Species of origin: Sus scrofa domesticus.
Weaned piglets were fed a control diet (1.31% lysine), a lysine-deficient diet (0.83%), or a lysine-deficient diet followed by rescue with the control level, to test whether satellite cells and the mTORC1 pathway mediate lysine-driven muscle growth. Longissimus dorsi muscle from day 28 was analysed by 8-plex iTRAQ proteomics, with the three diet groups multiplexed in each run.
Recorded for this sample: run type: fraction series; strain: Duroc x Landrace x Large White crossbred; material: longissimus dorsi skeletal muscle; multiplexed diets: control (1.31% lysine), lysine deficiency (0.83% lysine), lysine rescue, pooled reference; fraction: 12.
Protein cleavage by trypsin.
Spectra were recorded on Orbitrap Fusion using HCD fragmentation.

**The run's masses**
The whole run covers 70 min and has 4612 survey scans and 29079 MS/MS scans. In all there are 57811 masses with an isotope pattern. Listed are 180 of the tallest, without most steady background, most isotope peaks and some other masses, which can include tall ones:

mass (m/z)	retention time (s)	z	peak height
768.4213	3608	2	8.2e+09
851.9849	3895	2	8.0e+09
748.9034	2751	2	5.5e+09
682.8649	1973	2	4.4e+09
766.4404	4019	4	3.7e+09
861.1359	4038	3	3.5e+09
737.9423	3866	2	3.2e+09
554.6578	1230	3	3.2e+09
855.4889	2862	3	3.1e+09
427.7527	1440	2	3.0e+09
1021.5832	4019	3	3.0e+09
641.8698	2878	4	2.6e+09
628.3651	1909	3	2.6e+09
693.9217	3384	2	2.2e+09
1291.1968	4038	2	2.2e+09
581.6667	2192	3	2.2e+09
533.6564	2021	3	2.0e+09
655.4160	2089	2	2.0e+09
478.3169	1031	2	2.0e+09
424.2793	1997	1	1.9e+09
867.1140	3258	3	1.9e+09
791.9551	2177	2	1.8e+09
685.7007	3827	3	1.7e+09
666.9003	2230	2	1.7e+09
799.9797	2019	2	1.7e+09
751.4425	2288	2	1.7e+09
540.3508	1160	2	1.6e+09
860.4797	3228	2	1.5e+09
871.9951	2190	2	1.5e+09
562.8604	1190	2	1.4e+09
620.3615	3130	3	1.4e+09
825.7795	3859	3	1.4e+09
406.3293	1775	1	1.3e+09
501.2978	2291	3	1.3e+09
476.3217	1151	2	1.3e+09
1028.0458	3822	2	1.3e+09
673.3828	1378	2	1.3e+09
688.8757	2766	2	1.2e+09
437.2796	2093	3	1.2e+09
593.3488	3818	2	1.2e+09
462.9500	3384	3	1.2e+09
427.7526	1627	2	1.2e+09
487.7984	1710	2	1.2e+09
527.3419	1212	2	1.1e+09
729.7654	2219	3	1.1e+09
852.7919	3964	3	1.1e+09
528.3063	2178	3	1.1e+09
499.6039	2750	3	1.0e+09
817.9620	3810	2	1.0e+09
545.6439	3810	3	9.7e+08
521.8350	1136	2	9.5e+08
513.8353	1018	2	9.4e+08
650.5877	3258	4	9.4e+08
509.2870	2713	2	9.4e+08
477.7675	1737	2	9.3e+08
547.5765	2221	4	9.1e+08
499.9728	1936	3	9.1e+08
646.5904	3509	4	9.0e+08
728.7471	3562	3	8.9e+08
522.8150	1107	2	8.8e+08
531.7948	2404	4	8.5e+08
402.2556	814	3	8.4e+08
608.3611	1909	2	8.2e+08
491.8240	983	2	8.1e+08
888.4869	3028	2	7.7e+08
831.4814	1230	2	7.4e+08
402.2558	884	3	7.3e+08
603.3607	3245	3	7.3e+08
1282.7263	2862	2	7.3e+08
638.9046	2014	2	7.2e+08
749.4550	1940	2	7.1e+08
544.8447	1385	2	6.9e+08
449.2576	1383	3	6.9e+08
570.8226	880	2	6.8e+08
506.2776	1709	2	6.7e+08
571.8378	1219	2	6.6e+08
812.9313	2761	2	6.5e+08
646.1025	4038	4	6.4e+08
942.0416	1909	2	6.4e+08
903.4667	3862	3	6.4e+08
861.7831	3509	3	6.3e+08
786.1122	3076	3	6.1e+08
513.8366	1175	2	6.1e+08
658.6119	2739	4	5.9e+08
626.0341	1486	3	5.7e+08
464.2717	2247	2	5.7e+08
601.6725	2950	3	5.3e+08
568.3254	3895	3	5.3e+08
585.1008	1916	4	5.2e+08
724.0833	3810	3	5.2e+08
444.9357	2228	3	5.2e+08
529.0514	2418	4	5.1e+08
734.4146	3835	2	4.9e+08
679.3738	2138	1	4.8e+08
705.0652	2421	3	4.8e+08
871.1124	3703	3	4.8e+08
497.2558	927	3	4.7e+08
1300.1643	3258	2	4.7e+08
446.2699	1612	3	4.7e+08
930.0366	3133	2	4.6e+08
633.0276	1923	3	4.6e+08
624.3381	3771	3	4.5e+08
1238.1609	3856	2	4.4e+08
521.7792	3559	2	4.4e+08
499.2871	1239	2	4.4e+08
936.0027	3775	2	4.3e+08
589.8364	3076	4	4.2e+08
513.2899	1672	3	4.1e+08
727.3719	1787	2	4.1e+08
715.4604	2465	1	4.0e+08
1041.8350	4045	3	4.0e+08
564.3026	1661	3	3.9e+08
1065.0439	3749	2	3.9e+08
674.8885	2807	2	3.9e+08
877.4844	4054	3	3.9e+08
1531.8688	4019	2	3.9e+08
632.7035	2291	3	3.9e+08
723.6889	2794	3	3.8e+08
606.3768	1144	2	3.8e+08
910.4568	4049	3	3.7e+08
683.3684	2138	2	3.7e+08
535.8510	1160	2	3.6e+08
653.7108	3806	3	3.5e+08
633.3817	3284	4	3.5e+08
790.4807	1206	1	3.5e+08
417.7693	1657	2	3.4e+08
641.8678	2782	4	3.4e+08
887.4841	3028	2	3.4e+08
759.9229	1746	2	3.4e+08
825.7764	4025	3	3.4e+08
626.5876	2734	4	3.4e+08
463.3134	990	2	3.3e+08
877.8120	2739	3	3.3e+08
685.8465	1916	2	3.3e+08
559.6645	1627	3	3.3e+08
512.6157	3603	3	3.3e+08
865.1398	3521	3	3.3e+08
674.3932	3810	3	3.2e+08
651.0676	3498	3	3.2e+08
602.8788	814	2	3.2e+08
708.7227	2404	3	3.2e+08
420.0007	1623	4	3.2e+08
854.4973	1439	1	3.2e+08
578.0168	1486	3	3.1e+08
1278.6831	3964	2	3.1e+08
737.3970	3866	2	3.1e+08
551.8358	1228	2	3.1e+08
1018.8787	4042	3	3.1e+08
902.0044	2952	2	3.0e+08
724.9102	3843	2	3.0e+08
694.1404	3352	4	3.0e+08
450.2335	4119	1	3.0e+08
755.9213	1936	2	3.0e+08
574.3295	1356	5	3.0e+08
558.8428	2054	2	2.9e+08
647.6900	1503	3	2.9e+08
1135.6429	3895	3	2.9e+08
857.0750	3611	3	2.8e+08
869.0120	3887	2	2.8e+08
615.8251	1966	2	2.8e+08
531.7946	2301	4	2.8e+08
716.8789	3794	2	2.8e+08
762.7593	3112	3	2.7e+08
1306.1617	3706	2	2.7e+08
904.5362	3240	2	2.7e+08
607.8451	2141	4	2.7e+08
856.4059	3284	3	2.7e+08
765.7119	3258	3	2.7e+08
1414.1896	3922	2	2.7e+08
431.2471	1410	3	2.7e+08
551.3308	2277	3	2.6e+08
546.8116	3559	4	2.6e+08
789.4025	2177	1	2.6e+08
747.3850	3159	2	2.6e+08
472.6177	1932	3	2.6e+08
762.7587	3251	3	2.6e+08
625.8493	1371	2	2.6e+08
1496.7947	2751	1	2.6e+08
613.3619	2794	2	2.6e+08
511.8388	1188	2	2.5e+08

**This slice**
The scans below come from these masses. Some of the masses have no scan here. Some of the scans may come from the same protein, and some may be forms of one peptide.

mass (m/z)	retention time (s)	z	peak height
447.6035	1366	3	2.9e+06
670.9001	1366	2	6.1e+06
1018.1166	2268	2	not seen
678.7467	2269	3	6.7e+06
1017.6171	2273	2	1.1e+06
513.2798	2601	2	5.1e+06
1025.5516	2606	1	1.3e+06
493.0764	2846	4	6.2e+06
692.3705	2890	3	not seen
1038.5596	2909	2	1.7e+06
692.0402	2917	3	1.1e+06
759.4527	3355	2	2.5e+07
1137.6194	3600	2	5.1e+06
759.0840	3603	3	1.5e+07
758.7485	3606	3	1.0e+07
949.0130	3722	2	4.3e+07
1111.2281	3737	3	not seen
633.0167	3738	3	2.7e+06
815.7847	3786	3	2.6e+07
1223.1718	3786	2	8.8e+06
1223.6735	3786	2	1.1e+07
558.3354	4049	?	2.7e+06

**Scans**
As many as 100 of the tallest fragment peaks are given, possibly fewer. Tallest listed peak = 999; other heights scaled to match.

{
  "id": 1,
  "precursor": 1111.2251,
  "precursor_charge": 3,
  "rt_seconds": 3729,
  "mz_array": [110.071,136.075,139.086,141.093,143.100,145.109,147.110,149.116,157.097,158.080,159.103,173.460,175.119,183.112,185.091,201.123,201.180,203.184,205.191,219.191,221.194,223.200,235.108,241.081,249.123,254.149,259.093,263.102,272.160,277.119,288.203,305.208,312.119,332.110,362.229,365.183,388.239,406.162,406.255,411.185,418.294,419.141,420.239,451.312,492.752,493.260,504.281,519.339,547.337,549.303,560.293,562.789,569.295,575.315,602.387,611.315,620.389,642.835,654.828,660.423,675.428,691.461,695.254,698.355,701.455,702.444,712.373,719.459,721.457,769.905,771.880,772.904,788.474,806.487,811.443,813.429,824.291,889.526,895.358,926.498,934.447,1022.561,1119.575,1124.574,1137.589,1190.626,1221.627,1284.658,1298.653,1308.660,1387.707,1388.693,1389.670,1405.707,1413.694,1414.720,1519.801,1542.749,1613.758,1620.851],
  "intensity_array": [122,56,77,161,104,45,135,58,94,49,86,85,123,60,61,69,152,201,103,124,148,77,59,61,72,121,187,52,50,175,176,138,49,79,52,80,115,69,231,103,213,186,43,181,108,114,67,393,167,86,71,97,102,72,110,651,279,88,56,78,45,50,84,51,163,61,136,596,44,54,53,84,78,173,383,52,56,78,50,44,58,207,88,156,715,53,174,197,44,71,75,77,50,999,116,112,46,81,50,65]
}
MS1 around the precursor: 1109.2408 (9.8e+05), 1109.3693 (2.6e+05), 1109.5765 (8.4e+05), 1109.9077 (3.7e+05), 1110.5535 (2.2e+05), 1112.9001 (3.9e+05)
Fragment matches: 175.12 [y1]; 288.20 [y2]; 504.28 [y4]; 575.32 [y5]; 712.37 [y6]; 811.44 [y7]; 1124.57 [y10]; 562.79 [y10^2+]; 1221.63 [y11]; 611.32 [y11^2+]; 1308.66 [y12]; 654.83 [y12^2+]; 1405.71 [y13]; 406.26 [b1]; 519.34 [b2]; 620.39 [b3]; 719.46 [b4]; 806.49 [b5]; 1022.56 [b7]; 1137.59 [b8]; 1284.66 [b9]; 1413.69 [b10]; 1542.75 [b11]; 1613.76 [b12]; 1414.72 [b24^2+]; 1387.71 [y13-18]; 1388.69 [y13-17]; 602.39 [b3-18]; 701.46 [b4-18]; 788.47 [b5-18]; 889.53 [b6-18]; 1119.58 [b8-18]; 691.46 [a4]; 157.10 [internal PS-28]; 183.11 [internal TV-18]; 185.09 [internal PS]; 201.12 [internal TV]; 235.11 [internal DF-28]; 241.08 [internal EE-18]; 249.12 [internal FE-28]; 254.15 [internal AVT-18]; 259.09 [internal EE]; 263.10 [internal DF]; 272.16 [internal AVT]; 277.12 [internal FE]; 332.11 [internal TDD]; 406.16 [internal FEE]; 411.19 [internal PPTD]; 419.14 [internal STDD]; 110.07 [Imm-H]
Proposed sequence: [+304.2054]-TITVSTDDFEEAVTIPSPPTDVHASEIR (0.99)

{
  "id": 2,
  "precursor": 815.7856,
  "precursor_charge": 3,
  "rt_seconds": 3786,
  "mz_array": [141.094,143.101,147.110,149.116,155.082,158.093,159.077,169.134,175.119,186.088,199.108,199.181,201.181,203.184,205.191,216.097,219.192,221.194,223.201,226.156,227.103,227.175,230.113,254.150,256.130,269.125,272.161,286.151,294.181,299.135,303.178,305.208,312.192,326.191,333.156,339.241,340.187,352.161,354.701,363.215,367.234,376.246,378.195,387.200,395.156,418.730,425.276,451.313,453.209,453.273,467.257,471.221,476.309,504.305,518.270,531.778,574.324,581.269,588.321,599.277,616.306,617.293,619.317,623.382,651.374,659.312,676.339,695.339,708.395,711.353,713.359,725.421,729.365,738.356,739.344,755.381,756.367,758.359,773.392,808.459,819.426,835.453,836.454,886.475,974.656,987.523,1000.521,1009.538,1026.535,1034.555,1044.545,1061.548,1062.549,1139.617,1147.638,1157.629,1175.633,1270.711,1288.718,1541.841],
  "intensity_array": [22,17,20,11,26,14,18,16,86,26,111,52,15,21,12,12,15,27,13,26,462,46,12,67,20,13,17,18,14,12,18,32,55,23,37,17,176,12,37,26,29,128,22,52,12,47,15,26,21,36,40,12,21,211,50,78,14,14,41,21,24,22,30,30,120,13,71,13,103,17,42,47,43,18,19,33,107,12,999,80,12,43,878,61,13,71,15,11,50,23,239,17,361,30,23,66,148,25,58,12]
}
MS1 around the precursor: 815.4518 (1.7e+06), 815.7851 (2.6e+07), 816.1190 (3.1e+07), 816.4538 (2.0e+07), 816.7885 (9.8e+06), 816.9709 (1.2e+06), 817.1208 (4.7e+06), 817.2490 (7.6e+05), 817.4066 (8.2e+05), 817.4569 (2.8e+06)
Fragment matches: 175.12 [y1]; 303.18 [y2]; 518.27 [y5]; 619.32 [y6]; 676.34 [y7]; 773.39 [y8]; 387.20 [y8^2+]; 886.48 [y9]; 987.52 [y10]; 1044.55 [y11]; 1157.63 [y12]; 1270.71 [y13]; 376.25 [b1]; 504.31 [b2]; 651.37 [b3]; 708.40 [b4]; 836.45 [b5]; 1062.55 [b7]; 1175.63 [b8]; 1288.72 [b9]; 158.09 [y1-17]; 286.15 [y2-17]; 659.31 [y7-17]; 755.38 [y8-18]; 756.37 [y8-17]; 378.20 [y8-18^2+]; 1026.54 [y11-18]; 1139.62 [y12-18]; 819.43 [b5-17]; 476.31 [a2]; 623.38 [a3]; 808.46 [a5]; 1034.56 [a7]; 1147.64 [a8]; 155.08 [internal PG]; 159.08 [internal GT]; 186.09 [internal GQ]; 199.11 [internal PE-28]; 199.18 [internal IL-28]; 216.10 [internal GTG]; 227.10 [internal PE]; 227.18 [internal IL]; 230.11 [internal TQ]; 254.15 [internal LGT-18]; 256.13 [internal PGT]; 272.16 [internal LGT]; 294.18 [internal TIP-18]; 312.19 [internal TIP]; 333.16 [internal QFG]; 340.19 [internal PEI]; 453.27 [internal PEIL]; 471.22 [internal PGTGGT]
Proposed sequence: [+304.2054]-AQFGQPEILLGTIPGTGGTQR (0.99)

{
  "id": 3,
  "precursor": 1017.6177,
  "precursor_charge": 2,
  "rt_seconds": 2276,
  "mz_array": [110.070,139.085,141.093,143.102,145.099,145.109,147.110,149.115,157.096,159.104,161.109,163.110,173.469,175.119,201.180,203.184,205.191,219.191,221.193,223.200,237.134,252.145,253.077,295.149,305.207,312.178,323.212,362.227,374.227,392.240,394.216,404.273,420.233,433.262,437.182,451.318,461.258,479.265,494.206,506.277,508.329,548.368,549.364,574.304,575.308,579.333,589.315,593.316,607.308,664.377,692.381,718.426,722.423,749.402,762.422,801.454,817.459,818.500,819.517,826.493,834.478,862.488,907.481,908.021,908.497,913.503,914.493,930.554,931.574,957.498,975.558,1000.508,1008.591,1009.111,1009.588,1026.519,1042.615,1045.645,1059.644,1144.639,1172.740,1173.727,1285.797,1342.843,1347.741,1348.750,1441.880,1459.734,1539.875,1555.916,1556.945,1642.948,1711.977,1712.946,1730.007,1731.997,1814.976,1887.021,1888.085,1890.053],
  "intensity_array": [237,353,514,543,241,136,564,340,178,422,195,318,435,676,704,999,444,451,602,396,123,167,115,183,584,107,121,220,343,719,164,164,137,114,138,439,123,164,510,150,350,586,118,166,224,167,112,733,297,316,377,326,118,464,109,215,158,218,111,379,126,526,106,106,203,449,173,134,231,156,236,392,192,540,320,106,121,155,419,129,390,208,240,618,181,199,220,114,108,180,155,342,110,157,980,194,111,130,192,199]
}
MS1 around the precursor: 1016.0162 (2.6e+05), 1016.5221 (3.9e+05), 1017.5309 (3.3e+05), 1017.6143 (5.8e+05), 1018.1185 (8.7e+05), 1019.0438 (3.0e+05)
Fragment matches: 451.32 [y1]; 548.37 [y2]; 818.50 [y4]; 1059.64 [y6]; 1172.74 [y7]; 1285.80 [y8]; 1342.84 [y9]; 1441.88 [y10]; 1642.95 [y12]; 392.24 [b1]; 479.27 [b2]; 593.32 [b3]; 692.38 [b4]; 749.40 [b5]; 862.49 [b6]; 975.56 [b7]; 1042.62 [y6-17]; 461.26 [b2-18]; 575.31 [b3-18]; 1008.59 [precursor-18^2+]; 1009.11 [precursor-17^2+]
Proposed sequence: [+304.2054]-SSNVGLIQLNRPK[+304.2054] (0.99)

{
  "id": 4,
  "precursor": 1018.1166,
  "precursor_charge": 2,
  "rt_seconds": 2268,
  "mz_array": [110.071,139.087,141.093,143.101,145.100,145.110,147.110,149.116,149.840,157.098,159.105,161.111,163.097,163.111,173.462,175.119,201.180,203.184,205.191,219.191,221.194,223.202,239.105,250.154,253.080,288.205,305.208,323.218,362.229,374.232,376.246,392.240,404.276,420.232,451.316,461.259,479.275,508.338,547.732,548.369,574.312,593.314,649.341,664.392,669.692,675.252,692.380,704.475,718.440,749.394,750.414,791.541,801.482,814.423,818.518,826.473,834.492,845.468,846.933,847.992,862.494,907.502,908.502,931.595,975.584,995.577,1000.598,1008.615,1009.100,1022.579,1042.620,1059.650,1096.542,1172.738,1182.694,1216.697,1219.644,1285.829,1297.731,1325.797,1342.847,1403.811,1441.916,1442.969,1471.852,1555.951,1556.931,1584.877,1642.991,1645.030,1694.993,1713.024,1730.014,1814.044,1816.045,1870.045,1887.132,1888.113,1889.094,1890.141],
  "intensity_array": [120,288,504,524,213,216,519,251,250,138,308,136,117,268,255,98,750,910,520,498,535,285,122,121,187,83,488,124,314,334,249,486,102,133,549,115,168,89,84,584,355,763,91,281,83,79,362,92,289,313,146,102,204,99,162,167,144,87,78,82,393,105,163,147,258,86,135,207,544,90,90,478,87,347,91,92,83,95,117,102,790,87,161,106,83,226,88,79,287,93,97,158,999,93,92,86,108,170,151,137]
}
Fragment matches: 451.32 [y1]; 548.37 [y2]; 704.48 [y3]; 818.52 [y4]; 931.60 [y5]; 1059.65 [y6]; 1172.74 [y7]; 1285.83 [y8]; 1342.85 [y9]; 1441.92 [y10]; 1555.95 [y11]; 1642.99 [y12]; 392.24 [b1]; 479.28 [b2]; 593.31 [b3]; 692.38 [b4]; 862.49 [b6]; 975.58 [b7]; 1216.70 [b9]; 801.48 [y4-17]; 1042.62 [y6-17]; 1325.80 [y9-17]; 461.26 [b2-18]; 845.47 [b6-17]; 664.39 [a4]; 834.49 [a6]; 1008.62 [precursor-18^2+]; 1009.10 [precursor-17^2+]
Proposed sequence: [+304.2054]-SSNVGLIQLNRPK[+304.2054] at M+1 (0.99)

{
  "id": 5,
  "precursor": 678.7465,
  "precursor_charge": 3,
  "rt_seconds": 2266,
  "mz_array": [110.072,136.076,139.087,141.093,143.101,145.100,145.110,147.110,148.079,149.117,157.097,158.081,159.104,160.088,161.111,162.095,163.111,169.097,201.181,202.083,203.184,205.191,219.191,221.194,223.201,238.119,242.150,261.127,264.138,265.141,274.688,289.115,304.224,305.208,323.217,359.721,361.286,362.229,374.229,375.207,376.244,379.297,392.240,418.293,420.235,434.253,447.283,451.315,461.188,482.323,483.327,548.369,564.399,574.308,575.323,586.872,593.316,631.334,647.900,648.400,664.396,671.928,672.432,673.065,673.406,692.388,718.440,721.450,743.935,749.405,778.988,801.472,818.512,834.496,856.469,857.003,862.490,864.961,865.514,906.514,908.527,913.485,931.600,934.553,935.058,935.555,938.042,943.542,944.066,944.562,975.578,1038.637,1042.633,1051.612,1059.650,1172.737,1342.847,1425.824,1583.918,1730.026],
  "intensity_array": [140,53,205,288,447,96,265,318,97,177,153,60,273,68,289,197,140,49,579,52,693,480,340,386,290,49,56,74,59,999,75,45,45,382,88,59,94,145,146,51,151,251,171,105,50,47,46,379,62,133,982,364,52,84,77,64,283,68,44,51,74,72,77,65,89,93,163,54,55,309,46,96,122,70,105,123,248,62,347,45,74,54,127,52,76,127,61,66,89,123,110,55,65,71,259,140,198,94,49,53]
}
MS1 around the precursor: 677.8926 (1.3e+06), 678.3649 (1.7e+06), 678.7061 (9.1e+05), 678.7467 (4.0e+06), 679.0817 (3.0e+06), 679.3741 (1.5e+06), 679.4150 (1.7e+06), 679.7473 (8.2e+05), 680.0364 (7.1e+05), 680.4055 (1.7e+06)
The same neutral mass as scan 3, in a different charge state and at about the same time. Recurring here: that scan's b6, b7, y1, y2, y4, y6, y7 and y9.
Fragment matches: 451.32 [y1]; 548.37 [y2]; 274.69 [y2^2+]; 818.51 [y4]; 931.60 [y5]; 1059.65 [y6]; 1172.74 [y7]; 586.87 [y7^2+]; 1342.85 [y9]; 671.93 [y9^2+]; 721.45 [y10^2+]; 392.24 [b1]; 593.32 [b3]; 692.39 [b4]; 749.41 [b5]; 862.49 [b6]; 975.58 [b7]; 743.94 [b11^2+]; 1583.92 [b12]; 1042.63 [y6-17]; 834.50 [a6]; 673.07 [precursor-17^3+]; 672.43 [y9^2+ iso1]
Proposed sequence: [+304.2054]-SSNVGLIQLNRPK[+304.2054] (0.99)

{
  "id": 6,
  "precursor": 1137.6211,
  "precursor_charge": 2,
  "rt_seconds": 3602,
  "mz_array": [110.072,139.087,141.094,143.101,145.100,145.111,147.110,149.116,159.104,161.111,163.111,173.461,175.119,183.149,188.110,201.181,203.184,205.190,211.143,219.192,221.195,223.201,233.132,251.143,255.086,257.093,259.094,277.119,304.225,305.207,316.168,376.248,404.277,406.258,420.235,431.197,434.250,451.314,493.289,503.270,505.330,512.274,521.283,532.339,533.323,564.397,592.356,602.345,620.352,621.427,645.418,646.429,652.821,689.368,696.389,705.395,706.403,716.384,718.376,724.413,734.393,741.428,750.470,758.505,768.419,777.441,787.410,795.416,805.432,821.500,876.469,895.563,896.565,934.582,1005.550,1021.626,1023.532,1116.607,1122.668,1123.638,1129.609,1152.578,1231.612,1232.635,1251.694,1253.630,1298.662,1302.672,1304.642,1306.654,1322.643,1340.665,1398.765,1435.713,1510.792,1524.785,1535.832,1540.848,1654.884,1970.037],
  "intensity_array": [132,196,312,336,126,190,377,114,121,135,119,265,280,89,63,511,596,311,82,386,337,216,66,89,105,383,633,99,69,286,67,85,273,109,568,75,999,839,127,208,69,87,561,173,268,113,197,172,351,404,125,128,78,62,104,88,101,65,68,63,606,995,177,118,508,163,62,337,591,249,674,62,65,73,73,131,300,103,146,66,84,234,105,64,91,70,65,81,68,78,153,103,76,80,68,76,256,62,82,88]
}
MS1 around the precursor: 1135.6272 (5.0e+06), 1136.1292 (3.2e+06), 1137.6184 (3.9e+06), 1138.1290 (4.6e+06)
Fragment matches: 451.31 [y1]; 564.40 [y2]; 621.43 [y3]; 750.47 [y4]; 821.50 [y5]; 934.58 [y6]; 1021.63 [y7]; 1122.67 [y8]; 1251.69 [y9]; 1398.77 [y10]; 1540.85 [y12]; 1654.88 [y13]; 434.25 [b1]; 521.28 [b2]; 620.35 [b3]; 734.39 [b4]; 805.43 [b5]; 876.47 [b6]; 1023.53 [b7]; 1152.58 [b8]; 1253.63 [b9]; 1340.67 [b10]; 1524.79 [b12]; 503.27 [b2-18]; 602.35 [b3-18]; 716.38 [b4-18]; 787.41 [b5-18]; 1005.55 [b7-18]; 1322.64 [b10-18]; 1435.71 [b11-18]; 406.26 [a1]; 493.29 [a2]; 592.36 [a3]; 706.40 [a4]; 777.44 [a5]
Proposed sequence: [+304.2054]-ESVNAAFETSLAEGLK[+304.2054] (0.99)

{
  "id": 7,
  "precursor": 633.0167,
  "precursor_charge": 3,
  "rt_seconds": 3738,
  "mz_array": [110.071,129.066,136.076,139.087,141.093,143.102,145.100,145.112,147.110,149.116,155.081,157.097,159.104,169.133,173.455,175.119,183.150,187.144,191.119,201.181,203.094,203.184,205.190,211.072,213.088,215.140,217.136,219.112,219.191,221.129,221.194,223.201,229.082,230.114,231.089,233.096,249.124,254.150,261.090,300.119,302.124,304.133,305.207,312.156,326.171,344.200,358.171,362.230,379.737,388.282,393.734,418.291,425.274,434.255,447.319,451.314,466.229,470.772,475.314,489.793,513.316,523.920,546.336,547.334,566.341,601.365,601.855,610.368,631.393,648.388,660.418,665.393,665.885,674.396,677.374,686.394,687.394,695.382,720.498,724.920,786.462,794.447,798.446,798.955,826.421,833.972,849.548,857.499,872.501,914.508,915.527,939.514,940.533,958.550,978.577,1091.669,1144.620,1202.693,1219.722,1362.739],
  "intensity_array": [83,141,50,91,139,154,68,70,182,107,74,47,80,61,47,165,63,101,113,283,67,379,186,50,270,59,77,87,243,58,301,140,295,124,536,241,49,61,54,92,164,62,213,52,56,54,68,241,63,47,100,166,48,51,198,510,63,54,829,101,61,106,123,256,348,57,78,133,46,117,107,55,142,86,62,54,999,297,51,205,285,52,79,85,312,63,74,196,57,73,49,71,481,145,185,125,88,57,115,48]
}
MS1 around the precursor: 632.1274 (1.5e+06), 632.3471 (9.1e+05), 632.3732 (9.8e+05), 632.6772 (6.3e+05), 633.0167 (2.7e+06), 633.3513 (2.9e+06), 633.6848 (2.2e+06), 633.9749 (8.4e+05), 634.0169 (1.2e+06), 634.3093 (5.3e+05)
Fragment matches: 451.31 [y1]; 566.34 [y2]; 695.38 [y3]; 826.42 [y4]; 939.51 [y5]; 362.23 [b1]; 475.31 [b2]; 687.39 [b4]; 786.46 [b5]; 857.50 [b6]; 958.55 [b7]; 677.37 [y3-18]; 940.53 [b7-18]; 447.32 [a2]; 312.16 [internal PDV]; 326.17 [internal LPD]
Proposed sequence: [+304.2054]-GLPDVATIMEDK[+304.2054] (0.99)

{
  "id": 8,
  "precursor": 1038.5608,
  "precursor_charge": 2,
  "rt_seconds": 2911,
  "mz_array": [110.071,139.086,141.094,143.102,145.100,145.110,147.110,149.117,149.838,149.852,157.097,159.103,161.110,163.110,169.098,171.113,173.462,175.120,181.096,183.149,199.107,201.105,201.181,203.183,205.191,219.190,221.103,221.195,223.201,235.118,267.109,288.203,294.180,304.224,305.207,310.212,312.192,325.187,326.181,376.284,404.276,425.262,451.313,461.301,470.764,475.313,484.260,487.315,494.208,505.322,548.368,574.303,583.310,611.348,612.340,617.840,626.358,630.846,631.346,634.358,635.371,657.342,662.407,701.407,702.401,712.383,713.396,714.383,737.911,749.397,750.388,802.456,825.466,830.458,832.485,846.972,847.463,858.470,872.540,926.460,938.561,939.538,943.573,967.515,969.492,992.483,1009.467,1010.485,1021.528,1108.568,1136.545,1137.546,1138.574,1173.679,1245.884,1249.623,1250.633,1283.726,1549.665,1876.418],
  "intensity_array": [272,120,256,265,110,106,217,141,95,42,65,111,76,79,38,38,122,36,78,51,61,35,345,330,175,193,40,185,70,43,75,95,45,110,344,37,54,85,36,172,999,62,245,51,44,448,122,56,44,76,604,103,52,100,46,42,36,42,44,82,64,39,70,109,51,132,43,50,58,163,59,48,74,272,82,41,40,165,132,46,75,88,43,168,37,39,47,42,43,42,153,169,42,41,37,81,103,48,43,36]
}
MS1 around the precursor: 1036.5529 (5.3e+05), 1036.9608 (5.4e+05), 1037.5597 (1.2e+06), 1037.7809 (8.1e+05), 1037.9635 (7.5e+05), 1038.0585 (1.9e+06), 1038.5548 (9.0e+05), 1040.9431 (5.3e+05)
Fragment matches: 451.31 [y1]; 611.35 [y2]; 712.38 [y3]; 825.47 [y4]; 938.56 [y5]; 404.28 [b1]; 505.32 [b2]; 634.36 [b3]; 749.40 [b4]; 1136.55 [b7]; 1249.62 [b8]; 487.32 [b2-18]; 376.28 [a1]; 305.21 [tag ion]; 1137.55 [b7 iso1]; 1250.63 [b8 iso1]
Proposed sequence: [+304.2054]-VTEDC[+57.0215]QVLLTC[+57.0215]K[+304.2054] at M+2 (0.99)

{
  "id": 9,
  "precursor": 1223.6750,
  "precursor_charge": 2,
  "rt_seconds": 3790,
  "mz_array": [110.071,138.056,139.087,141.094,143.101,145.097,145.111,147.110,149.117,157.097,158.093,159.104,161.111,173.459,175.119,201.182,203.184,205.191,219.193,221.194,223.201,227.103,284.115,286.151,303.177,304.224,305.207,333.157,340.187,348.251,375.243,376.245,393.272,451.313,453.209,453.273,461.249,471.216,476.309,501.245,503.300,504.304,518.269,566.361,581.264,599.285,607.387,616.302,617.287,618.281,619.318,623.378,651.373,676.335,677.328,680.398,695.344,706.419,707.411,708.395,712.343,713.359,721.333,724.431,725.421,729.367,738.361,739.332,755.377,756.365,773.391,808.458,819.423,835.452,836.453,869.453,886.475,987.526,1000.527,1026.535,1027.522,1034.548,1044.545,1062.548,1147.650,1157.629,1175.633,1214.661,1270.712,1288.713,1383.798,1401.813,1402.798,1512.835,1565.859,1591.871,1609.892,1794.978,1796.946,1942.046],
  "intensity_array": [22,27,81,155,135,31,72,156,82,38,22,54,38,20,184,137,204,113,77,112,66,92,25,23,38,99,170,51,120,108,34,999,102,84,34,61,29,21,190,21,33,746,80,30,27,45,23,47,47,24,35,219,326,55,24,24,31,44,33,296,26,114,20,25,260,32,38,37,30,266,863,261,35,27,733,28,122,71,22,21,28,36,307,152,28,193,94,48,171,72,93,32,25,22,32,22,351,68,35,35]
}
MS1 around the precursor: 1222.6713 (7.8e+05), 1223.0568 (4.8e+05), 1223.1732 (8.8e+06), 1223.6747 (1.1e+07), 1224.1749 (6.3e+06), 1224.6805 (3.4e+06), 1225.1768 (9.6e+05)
Fragment matches: 175.12 [y1]; 303.18 [y2]; 461.25 [y4]; 518.27 [y5]; 619.32 [y6]; 676.34 [y7]; 773.39 [y8]; 886.48 [y9]; 987.53 [y10]; 1044.55 [y11]; 1157.63 [y12]; 1270.71 [y13]; 1383.80 [y14]; 1512.84 [y15]; 1609.89 [y16]; 1794.98 [y18]; 1942.05 [y19]; 376.25 [b1]; 504.30 [b2]; 651.37 [b3]; 708.40 [b4]; 836.45 [b5]; 1062.55 [b7]; 1175.63 [b8]; 1288.71 [b9]; 1401.81 [b10]; 158.09 [y1-17]; 286.15 [y2-17]; 501.25 [y5-17]; 755.38 [y8-18]; 756.37 [y8-17]; 869.45 [y9-17]; 1026.54 [y11-18]; 1027.52 [y11-17]; 1591.87 [y16-18]; 819.42 [b5-17]; 348.25 [a1]; 476.31 [a2]; 623.38 [a3]; 808.46 [a5]; 1214.66 [precursor-17^2+]; 227.10 [internal PE]; 333.16 [internal QFG]; 340.19 [internal PEI]; 453.27 [internal PEIL]
Proposed sequence: [+304.2054]-AQFGQPEILLGTIPGTGGTQR at M+1 (0.99)

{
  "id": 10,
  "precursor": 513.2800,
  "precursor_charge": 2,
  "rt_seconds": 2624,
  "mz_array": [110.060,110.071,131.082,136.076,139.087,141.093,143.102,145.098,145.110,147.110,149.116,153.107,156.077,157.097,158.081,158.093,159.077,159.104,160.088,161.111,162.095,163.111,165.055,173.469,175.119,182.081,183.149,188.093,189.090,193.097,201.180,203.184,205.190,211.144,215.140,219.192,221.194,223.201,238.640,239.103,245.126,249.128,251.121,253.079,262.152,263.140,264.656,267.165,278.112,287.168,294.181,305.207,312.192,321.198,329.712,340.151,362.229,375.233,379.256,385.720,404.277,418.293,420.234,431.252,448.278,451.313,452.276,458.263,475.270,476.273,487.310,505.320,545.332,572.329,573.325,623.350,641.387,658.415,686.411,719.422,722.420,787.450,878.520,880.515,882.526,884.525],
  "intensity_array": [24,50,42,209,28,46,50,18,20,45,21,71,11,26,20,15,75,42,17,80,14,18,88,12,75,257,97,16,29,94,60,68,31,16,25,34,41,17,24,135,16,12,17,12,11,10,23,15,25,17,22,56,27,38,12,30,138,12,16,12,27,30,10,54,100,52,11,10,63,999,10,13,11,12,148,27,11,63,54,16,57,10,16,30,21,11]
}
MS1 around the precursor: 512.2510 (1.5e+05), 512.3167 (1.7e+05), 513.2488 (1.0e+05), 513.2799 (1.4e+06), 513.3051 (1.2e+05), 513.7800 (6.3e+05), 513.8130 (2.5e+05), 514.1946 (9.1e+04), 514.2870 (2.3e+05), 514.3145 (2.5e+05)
Fragment matches: 182.08 [y1]; 239.10 [y2]; 340.15 [y3]; 362.23 [b1]; 476.27 [b2]; 573.33 [b3]; 686.41 [b4]; 787.45 [b5]; 458.26 [b2-18]; 448.28 [a2]; 545.33 [a3]; 658.42 [a4]; 131.08 [internal TG-28]; 159.08 [internal TG]; 183.15 [internal PI-28]; 211.14 [internal PI]; 294.18 [internal PIT-18]; 312.19 [internal PIT]; 136.08 [Imm-Y]
Proposed sequence: [+304.2054]-GNPITGY (0.95)

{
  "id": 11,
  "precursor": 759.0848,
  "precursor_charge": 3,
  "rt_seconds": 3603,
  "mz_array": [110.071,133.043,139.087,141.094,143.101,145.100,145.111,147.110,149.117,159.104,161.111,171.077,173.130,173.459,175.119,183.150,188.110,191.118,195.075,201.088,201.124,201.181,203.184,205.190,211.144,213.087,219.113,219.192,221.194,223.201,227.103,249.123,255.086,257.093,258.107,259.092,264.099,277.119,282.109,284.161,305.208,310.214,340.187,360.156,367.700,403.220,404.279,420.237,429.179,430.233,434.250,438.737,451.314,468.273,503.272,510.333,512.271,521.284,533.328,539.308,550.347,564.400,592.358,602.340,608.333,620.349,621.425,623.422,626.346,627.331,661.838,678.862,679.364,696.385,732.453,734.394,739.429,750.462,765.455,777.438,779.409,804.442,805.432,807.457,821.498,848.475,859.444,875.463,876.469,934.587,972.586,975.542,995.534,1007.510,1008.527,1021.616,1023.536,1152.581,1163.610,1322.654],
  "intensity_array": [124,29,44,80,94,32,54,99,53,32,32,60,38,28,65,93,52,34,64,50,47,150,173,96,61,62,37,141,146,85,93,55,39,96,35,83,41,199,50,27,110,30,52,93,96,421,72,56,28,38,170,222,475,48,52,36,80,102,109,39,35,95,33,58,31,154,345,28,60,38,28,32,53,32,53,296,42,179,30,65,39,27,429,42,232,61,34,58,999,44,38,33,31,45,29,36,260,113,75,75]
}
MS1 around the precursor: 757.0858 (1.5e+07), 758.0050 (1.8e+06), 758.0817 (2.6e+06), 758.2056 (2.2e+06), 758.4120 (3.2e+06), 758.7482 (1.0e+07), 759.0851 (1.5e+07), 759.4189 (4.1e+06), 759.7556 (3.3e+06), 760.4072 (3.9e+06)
Fragment matches: 451.31 [y1]; 564.40 [y2]; 621.43 [y3]; 750.46 [y4]; 821.50 [y5]; 934.59 [y6]; 1021.62 [y7]; 434.25 [b1]; 521.28 [b2]; 620.35 [b3]; 734.39 [b4]; 805.43 [b5]; 876.47 [b6]; 1023.54 [b7]; 1152.58 [b8]; 732.45 [y4-18]; 503.27 [b2-18]; 602.34 [b3-18]; 859.44 [b6-17]; 1322.65 [b10-18]; 592.36 [a3]; 777.44 [a5]; 848.48 [a6]; 173.13 [internal SL-28]; 191.12 [internal AF-28]; 201.09 [internal AE]; 201.12 [internal SL]; 219.11 [internal AF]; 249.12 [internal FE-28]; 258.11 [internal AEG]; 277.12 [internal FE]; 305.21 [tag ion]
Proposed sequence: [+304.2054]-ESVNAAFETSLAEGLK[+304.2054] at M+1 (0.99)

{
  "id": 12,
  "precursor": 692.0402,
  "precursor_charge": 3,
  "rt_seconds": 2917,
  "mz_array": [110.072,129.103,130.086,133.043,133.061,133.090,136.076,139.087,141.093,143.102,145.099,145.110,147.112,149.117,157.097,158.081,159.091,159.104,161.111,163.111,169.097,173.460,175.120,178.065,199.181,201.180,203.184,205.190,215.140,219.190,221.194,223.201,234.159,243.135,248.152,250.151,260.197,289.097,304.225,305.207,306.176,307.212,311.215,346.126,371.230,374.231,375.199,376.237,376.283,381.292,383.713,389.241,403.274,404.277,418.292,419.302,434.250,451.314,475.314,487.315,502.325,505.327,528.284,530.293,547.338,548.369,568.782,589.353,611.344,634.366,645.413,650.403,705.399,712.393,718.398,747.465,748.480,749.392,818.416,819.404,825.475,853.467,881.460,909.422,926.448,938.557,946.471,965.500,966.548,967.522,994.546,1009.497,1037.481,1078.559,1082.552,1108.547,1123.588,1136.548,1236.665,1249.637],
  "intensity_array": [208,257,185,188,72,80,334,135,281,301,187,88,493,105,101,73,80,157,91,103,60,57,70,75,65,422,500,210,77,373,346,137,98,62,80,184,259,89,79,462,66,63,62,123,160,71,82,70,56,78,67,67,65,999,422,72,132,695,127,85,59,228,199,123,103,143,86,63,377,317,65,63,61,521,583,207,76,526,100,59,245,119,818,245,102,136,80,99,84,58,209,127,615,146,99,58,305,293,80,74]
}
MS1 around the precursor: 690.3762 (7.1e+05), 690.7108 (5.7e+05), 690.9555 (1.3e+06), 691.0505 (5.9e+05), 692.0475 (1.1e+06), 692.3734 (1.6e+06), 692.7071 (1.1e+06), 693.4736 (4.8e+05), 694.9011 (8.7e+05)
Fragment matches: 451.31 [y1]; 611.34 [y2]; 306.18 [y2^2+]; 712.39 [y3]; 825.48 [y4]; 938.56 [y5]; 404.28 [b1]; 505.33 [b2]; 634.37 [b3]; 749.39 [b4]; 909.42 [b5]; 1037.48 [b6]; 1136.55 [b7]; 1249.64 [b8]; 487.32 [b2-18]; 376.28 [a1]; 1108.55 [a7]; 133.04 [Imm-C(cam)]
Proposed sequence: [+304.2054]-VTEDC[+57.0215]QVLLTC[+57.0215]K[+304.2054] (0.99)

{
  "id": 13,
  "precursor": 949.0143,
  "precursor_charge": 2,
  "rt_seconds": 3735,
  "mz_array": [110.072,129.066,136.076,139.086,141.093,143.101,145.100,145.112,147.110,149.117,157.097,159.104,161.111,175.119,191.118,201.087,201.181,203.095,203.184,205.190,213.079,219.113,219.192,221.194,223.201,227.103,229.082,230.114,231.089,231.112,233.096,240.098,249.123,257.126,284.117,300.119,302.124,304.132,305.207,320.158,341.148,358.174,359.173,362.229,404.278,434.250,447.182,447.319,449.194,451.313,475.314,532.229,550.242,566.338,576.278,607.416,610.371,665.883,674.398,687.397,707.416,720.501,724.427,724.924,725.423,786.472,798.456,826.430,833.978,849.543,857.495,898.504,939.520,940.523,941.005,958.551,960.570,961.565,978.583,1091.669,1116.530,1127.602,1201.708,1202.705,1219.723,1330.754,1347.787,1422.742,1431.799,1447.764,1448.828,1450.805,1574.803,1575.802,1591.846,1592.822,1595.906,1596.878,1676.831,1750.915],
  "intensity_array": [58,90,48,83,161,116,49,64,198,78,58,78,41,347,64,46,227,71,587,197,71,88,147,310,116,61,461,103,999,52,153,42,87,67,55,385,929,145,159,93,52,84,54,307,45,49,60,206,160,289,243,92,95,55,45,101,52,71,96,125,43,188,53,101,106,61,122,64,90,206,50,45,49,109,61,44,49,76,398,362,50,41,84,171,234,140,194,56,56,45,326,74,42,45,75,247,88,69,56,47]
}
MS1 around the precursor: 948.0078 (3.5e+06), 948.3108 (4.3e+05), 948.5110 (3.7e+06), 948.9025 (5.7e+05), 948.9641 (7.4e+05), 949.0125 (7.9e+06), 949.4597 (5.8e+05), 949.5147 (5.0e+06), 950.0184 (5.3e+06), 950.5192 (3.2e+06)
Same neutral mass as scan 7, at another charge and at about the same time. Shared peaks include that scan's b4, b5, b6, b7, y1, y2, y4 and y5.
Fragment matches: 451.31 [y1]; 566.34 [y2]; 826.43 [y4]; 939.52 [y5]; 1422.74 [y10]; 362.23 [b1]; 475.31 [b2]; 687.40 [b4]; 786.47 [b5]; 857.50 [b6]; 958.55 [b7]; 447.32 [a2]; 940.52 [precursor-17^2+]
Proposed sequence: [+304.2054]-GLPDVATIMEDK[+304.2054] (0.90)

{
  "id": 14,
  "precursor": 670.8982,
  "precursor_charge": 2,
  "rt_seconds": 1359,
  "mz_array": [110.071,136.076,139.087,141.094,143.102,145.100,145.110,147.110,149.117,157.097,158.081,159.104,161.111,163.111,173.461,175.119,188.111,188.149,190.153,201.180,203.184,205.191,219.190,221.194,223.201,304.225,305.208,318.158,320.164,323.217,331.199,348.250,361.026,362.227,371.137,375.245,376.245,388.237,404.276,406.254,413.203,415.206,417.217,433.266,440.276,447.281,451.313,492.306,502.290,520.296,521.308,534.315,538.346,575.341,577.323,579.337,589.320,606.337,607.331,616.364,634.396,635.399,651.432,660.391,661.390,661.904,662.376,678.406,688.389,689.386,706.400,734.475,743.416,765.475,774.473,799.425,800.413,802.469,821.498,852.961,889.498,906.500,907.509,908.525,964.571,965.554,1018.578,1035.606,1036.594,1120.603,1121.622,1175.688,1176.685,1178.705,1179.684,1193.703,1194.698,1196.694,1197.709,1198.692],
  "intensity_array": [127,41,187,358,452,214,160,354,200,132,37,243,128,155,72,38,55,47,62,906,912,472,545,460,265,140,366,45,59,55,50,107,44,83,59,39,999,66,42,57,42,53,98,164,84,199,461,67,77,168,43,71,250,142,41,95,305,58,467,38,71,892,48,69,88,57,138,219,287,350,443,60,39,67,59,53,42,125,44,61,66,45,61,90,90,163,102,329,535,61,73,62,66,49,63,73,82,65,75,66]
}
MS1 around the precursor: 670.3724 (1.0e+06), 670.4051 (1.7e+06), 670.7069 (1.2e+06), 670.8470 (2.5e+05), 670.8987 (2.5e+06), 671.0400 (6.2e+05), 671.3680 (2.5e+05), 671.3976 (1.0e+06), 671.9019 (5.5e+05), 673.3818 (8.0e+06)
Fragment matches: 451.31 [y1]; 538.35 [y2]; 635.40 [y3]; 734.48 [y4]; 821.50 [y5]; 908.53 [y6]; 965.55 [y7]; 376.25 [b1]; 433.27 [b2]; 520.30 [b3]; 607.33 [b4]; 706.40 [b5]; 502.29 [b3-18]; 589.32 [b4-18]; 688.39 [b5-18]; 348.25 [a1]; 492.31 [a3]; 579.34 [a4]; 678.41 [a5]; 661.90 [precursor-18^2+]; 662.38 [precursor-17^2+]
Proposed sequence: [+304.2054]-AGSSVPSK[+304.2054] (0.99)

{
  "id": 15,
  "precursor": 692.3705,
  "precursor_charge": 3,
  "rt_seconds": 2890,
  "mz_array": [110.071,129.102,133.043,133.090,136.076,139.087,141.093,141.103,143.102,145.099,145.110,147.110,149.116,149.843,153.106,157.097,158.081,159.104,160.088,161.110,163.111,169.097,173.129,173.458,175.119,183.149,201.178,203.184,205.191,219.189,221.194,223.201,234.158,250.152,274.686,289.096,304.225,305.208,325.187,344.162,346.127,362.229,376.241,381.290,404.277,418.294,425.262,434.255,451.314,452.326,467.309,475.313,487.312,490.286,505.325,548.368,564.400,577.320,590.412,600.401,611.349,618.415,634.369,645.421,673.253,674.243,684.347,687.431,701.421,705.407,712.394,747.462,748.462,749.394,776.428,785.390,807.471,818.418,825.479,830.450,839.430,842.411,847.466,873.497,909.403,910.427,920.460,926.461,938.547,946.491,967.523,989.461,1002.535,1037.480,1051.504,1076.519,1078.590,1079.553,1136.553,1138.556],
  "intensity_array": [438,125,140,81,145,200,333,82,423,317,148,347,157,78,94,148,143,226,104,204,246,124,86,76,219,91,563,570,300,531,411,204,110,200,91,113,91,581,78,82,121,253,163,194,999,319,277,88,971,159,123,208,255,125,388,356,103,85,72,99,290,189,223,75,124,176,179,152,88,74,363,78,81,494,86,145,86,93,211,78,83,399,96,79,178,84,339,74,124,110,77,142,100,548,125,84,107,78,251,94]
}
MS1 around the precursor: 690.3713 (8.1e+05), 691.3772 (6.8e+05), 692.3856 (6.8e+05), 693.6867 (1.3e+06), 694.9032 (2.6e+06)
Fragment matches: 451.31 [y1]; 611.35 [y2]; 712.39 [y3]; 825.48 [y4]; 938.55 [y5]; 785.39 [y10^2+]; 404.28 [b1]; 505.33 [b2]; 634.37 [b3]; 749.39 [b4]; 1037.48 [b6]; 1136.55 [b7]; 807.47 [y4-18]; 487.31 [b2-18]; 133.04 [Imm-C(cam)]
Proposed sequence: [+304.2054]-VTEDC[+57.0215]QVLLTC[+57.0215]K[+304.2054] at M+1 (0.99)

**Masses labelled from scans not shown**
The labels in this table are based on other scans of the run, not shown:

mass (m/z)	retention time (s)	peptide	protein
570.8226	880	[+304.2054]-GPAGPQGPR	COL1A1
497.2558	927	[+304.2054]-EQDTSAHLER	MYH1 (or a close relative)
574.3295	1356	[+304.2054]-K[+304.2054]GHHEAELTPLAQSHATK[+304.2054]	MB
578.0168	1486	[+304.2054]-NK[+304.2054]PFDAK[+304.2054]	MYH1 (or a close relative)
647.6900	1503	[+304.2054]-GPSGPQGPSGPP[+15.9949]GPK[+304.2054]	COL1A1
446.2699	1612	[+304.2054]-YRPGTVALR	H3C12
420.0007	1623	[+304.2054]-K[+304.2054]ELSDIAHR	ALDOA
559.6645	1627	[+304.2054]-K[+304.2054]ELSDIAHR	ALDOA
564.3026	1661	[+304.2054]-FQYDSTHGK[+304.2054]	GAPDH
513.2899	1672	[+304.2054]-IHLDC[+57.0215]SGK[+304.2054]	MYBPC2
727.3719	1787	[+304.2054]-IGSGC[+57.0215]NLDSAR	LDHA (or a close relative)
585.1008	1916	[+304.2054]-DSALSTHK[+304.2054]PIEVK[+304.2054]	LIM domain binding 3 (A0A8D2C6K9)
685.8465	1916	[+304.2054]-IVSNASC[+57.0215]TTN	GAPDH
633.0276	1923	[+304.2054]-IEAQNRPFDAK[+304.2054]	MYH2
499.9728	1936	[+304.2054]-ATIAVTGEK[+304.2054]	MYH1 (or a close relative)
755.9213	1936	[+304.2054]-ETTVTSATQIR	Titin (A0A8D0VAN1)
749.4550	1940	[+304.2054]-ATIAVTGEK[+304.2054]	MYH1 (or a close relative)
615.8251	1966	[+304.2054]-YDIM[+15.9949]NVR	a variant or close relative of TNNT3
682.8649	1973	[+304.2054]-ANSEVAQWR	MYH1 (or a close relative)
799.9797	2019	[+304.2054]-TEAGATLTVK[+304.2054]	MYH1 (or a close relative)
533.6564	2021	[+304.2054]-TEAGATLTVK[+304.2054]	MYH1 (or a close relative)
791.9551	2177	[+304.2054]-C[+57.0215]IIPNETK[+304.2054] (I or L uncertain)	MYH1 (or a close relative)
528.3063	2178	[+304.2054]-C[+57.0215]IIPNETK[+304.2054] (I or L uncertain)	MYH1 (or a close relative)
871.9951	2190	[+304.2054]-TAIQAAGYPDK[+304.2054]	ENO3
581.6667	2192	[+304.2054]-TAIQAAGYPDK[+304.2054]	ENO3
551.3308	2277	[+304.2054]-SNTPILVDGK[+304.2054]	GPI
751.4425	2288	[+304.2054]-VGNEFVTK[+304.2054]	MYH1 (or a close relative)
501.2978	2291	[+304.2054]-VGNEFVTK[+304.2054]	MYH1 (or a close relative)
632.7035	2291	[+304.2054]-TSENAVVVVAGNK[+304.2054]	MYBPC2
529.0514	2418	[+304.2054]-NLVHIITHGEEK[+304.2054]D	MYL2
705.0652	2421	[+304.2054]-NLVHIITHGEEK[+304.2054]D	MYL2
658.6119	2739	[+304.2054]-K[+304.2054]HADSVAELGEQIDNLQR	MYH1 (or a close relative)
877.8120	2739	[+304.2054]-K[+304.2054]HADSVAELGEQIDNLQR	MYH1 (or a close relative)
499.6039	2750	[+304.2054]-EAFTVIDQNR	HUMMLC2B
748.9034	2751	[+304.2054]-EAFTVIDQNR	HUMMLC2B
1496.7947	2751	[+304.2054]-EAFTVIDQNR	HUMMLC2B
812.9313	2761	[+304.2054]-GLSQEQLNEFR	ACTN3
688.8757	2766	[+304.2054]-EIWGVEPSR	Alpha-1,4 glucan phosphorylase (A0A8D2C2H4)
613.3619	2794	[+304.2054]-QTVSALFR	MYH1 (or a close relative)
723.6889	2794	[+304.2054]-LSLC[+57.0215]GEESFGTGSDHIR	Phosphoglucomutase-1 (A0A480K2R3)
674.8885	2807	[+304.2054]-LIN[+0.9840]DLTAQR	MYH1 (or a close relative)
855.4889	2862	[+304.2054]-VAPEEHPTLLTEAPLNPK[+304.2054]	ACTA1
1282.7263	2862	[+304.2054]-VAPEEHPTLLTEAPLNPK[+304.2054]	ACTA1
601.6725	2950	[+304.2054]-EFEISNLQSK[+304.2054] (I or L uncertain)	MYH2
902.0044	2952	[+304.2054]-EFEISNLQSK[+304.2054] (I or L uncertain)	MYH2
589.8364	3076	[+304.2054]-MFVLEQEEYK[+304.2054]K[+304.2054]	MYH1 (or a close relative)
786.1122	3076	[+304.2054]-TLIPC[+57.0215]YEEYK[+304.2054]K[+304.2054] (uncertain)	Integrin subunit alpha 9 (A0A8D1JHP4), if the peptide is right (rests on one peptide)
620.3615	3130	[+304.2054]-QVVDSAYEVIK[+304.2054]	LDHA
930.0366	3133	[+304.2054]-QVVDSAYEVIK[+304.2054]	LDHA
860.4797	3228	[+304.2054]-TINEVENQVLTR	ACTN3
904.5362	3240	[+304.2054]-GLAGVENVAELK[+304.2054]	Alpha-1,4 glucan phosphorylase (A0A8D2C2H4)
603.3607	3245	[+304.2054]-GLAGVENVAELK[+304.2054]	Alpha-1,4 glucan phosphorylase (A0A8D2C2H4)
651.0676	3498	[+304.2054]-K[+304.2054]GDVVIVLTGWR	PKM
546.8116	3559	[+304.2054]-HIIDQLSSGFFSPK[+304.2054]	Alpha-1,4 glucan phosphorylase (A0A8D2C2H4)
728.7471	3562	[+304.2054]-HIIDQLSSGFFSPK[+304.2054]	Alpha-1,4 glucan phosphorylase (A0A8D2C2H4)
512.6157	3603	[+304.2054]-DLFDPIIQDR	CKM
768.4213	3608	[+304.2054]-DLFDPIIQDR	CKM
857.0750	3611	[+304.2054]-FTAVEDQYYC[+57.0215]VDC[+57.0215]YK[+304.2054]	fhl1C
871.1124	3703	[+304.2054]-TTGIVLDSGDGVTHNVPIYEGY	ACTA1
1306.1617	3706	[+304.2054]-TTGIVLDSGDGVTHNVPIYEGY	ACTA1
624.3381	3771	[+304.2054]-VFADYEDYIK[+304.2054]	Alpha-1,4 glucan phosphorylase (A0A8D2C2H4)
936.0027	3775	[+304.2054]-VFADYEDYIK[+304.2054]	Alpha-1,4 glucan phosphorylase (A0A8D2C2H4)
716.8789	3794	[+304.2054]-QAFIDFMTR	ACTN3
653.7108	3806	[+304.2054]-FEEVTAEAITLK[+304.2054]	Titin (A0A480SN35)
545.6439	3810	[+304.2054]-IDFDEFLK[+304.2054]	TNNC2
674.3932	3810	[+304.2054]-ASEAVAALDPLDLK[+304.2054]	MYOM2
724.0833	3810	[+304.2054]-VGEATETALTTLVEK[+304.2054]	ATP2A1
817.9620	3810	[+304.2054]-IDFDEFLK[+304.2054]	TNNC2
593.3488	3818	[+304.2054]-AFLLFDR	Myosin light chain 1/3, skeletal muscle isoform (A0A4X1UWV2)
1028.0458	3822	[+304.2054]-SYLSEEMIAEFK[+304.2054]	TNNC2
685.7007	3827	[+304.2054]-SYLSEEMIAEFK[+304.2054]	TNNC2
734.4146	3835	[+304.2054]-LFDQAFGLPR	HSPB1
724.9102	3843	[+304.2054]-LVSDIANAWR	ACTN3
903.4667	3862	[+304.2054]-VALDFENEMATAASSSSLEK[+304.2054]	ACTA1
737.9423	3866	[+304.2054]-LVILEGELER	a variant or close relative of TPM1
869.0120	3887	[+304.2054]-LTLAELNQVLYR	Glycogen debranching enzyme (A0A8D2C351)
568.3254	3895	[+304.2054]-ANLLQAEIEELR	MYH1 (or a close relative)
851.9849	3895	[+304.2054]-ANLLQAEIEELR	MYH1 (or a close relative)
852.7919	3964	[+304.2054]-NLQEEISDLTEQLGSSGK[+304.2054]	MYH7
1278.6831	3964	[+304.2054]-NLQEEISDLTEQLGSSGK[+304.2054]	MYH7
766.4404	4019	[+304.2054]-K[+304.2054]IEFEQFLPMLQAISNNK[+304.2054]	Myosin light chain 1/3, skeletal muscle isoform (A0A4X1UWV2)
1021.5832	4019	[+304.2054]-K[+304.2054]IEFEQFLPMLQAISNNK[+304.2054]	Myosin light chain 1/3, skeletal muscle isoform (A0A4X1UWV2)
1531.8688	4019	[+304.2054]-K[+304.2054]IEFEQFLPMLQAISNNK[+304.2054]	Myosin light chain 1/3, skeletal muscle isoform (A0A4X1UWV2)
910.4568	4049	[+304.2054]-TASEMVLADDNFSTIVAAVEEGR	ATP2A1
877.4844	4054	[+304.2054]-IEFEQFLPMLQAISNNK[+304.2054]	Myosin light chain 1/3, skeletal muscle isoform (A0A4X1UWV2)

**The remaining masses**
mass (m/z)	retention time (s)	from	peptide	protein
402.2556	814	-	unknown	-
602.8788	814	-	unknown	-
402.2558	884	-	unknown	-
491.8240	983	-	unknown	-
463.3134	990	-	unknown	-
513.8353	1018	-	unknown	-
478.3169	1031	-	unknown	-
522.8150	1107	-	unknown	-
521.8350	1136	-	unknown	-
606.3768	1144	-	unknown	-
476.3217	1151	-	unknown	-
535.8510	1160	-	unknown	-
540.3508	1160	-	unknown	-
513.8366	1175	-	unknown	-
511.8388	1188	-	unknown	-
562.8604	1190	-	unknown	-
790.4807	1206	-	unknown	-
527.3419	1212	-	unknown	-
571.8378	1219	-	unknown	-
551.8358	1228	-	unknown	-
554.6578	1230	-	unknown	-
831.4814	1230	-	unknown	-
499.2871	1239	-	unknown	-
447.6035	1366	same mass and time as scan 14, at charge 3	[+304.2054]-AGSSVPSK[+304.2054]	MYOM3
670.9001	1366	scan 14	[+304.2054]-AGSSVPSK[+304.2054]	MYOM3
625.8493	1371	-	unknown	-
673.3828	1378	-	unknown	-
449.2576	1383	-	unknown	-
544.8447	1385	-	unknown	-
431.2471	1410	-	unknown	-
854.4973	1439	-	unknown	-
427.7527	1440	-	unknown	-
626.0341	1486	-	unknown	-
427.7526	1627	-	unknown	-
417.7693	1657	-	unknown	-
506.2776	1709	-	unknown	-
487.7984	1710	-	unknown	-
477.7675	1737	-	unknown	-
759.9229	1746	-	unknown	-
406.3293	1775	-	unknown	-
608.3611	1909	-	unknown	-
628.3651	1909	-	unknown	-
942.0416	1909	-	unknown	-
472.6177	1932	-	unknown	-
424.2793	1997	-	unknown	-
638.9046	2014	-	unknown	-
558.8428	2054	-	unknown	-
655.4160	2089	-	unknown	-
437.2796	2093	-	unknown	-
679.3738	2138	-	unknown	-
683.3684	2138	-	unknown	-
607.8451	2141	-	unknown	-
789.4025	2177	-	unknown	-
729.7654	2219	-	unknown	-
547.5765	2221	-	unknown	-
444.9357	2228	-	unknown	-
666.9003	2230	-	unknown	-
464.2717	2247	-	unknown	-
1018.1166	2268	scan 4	[+304.2054]-SSNVGLIQLNRPK[+304.2054] at M+1	Enoyl-CoA hydratase, mitochondrial (A0A8D0VUG3)
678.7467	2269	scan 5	[+304.2054]-SSNVGLIQLNRPK[+304.2054]	Enoyl-CoA hydratase, mitochondrial (A0A8D0VUG3)
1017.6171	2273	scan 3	[+304.2054]-SSNVGLIQLNRPK[+304.2054]	Enoyl-CoA hydratase, mitochondrial (A0A8D0VUG3)
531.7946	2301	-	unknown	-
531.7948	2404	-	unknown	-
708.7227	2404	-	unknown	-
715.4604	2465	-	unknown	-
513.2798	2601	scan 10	[+304.2054]-GNPITGY	MYOM3
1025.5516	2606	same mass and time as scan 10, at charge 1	[+304.2054]-GNPITGY	MYOM3
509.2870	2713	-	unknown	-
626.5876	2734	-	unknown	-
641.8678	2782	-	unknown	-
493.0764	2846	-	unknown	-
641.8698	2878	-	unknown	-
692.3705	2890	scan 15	[+304.2054]-VTEDC[+57.0215]QVLLTC[+57.0215]K[+304.2054] at M+1	MYOM3
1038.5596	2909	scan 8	[+304.2054]-VTEDC[+57.0215]QVLLTC[+57.0215]K[+304.2054] at M+2	MYOM3
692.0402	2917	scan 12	[+304.2054]-VTEDC[+57.0215]QVLLTC[+57.0215]K[+304.2054]	MYOM3
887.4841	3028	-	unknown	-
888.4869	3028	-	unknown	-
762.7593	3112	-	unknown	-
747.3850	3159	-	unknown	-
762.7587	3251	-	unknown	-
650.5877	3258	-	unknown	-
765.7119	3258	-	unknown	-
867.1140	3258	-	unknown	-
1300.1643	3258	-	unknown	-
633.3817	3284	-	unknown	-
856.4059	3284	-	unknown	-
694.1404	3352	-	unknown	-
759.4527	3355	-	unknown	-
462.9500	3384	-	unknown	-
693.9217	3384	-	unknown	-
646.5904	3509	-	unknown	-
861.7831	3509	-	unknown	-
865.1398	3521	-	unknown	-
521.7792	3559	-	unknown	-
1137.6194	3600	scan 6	[+304.2054]-ESVNAAFETSLAEGLK[+304.2054]	Enoyl-CoA hydratase, mitochondrial (A0A8D0VUG3)
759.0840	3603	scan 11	[+304.2054]-ESVNAAFETSLAEGLK[+304.2054] at M+1	Enoyl-CoA hydratase, mitochondrial (A0A8D0VUG3)
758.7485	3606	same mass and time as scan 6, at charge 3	[+304.2054]-ESVNAAFETSLAEGLK[+304.2054]	Enoyl-CoA hydratase, mitochondrial (A0A8D0VUG3)
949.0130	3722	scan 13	[+304.2054]-GLPDVATIMEDK[+304.2054]	MYOM3
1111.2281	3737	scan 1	[+304.2054]-TITVSTDDFEEAVTIPSPPTDVHASEIR	MYOM3
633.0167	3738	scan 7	[+304.2054]-GLPDVATIMEDK[+304.2054]	MYOM3
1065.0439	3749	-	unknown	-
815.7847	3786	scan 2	[+304.2054]-AQFGQPEILLGTIPGTGGTQR	Enoyl-CoA hydratase, mitochondrial (A0A8D0VUG3)
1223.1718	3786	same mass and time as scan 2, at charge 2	[+304.2054]-AQFGQPEILLGTIPGTGGTQR	Enoyl-CoA hydratase, mitochondrial (A0A8D0VUG3)
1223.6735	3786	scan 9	[+304.2054]-AQFGQPEILLGTIPGTGGTQR at M+1	Enoyl-CoA hydratase, mitochondrial (A0A8D0VUG3)
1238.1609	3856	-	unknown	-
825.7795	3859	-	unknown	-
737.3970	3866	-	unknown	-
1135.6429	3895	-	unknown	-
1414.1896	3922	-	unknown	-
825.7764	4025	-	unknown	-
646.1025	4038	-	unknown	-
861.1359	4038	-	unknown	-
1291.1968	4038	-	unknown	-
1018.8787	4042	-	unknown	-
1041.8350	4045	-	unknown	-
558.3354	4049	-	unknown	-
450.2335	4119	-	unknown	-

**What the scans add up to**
- Scans 1, 7, 8, 10, 12, 13, 14 and 15: 5 peptides of Myomesin-3 (MYOM3, A0A4X1VZ22). These scans cover residues 560-566, 612-619, 645-672, 1290-1301 and 1499-1510 of its 1523 residues.
- Scans 2, 3, 4, 5, 6, 9 and 11: 3 peptides of Enoyl-CoA hydratase, mitochondrial (A0A8D0VUG3). These scans cover residues 82-94, 196-216 and 280-295 of its 329 residues.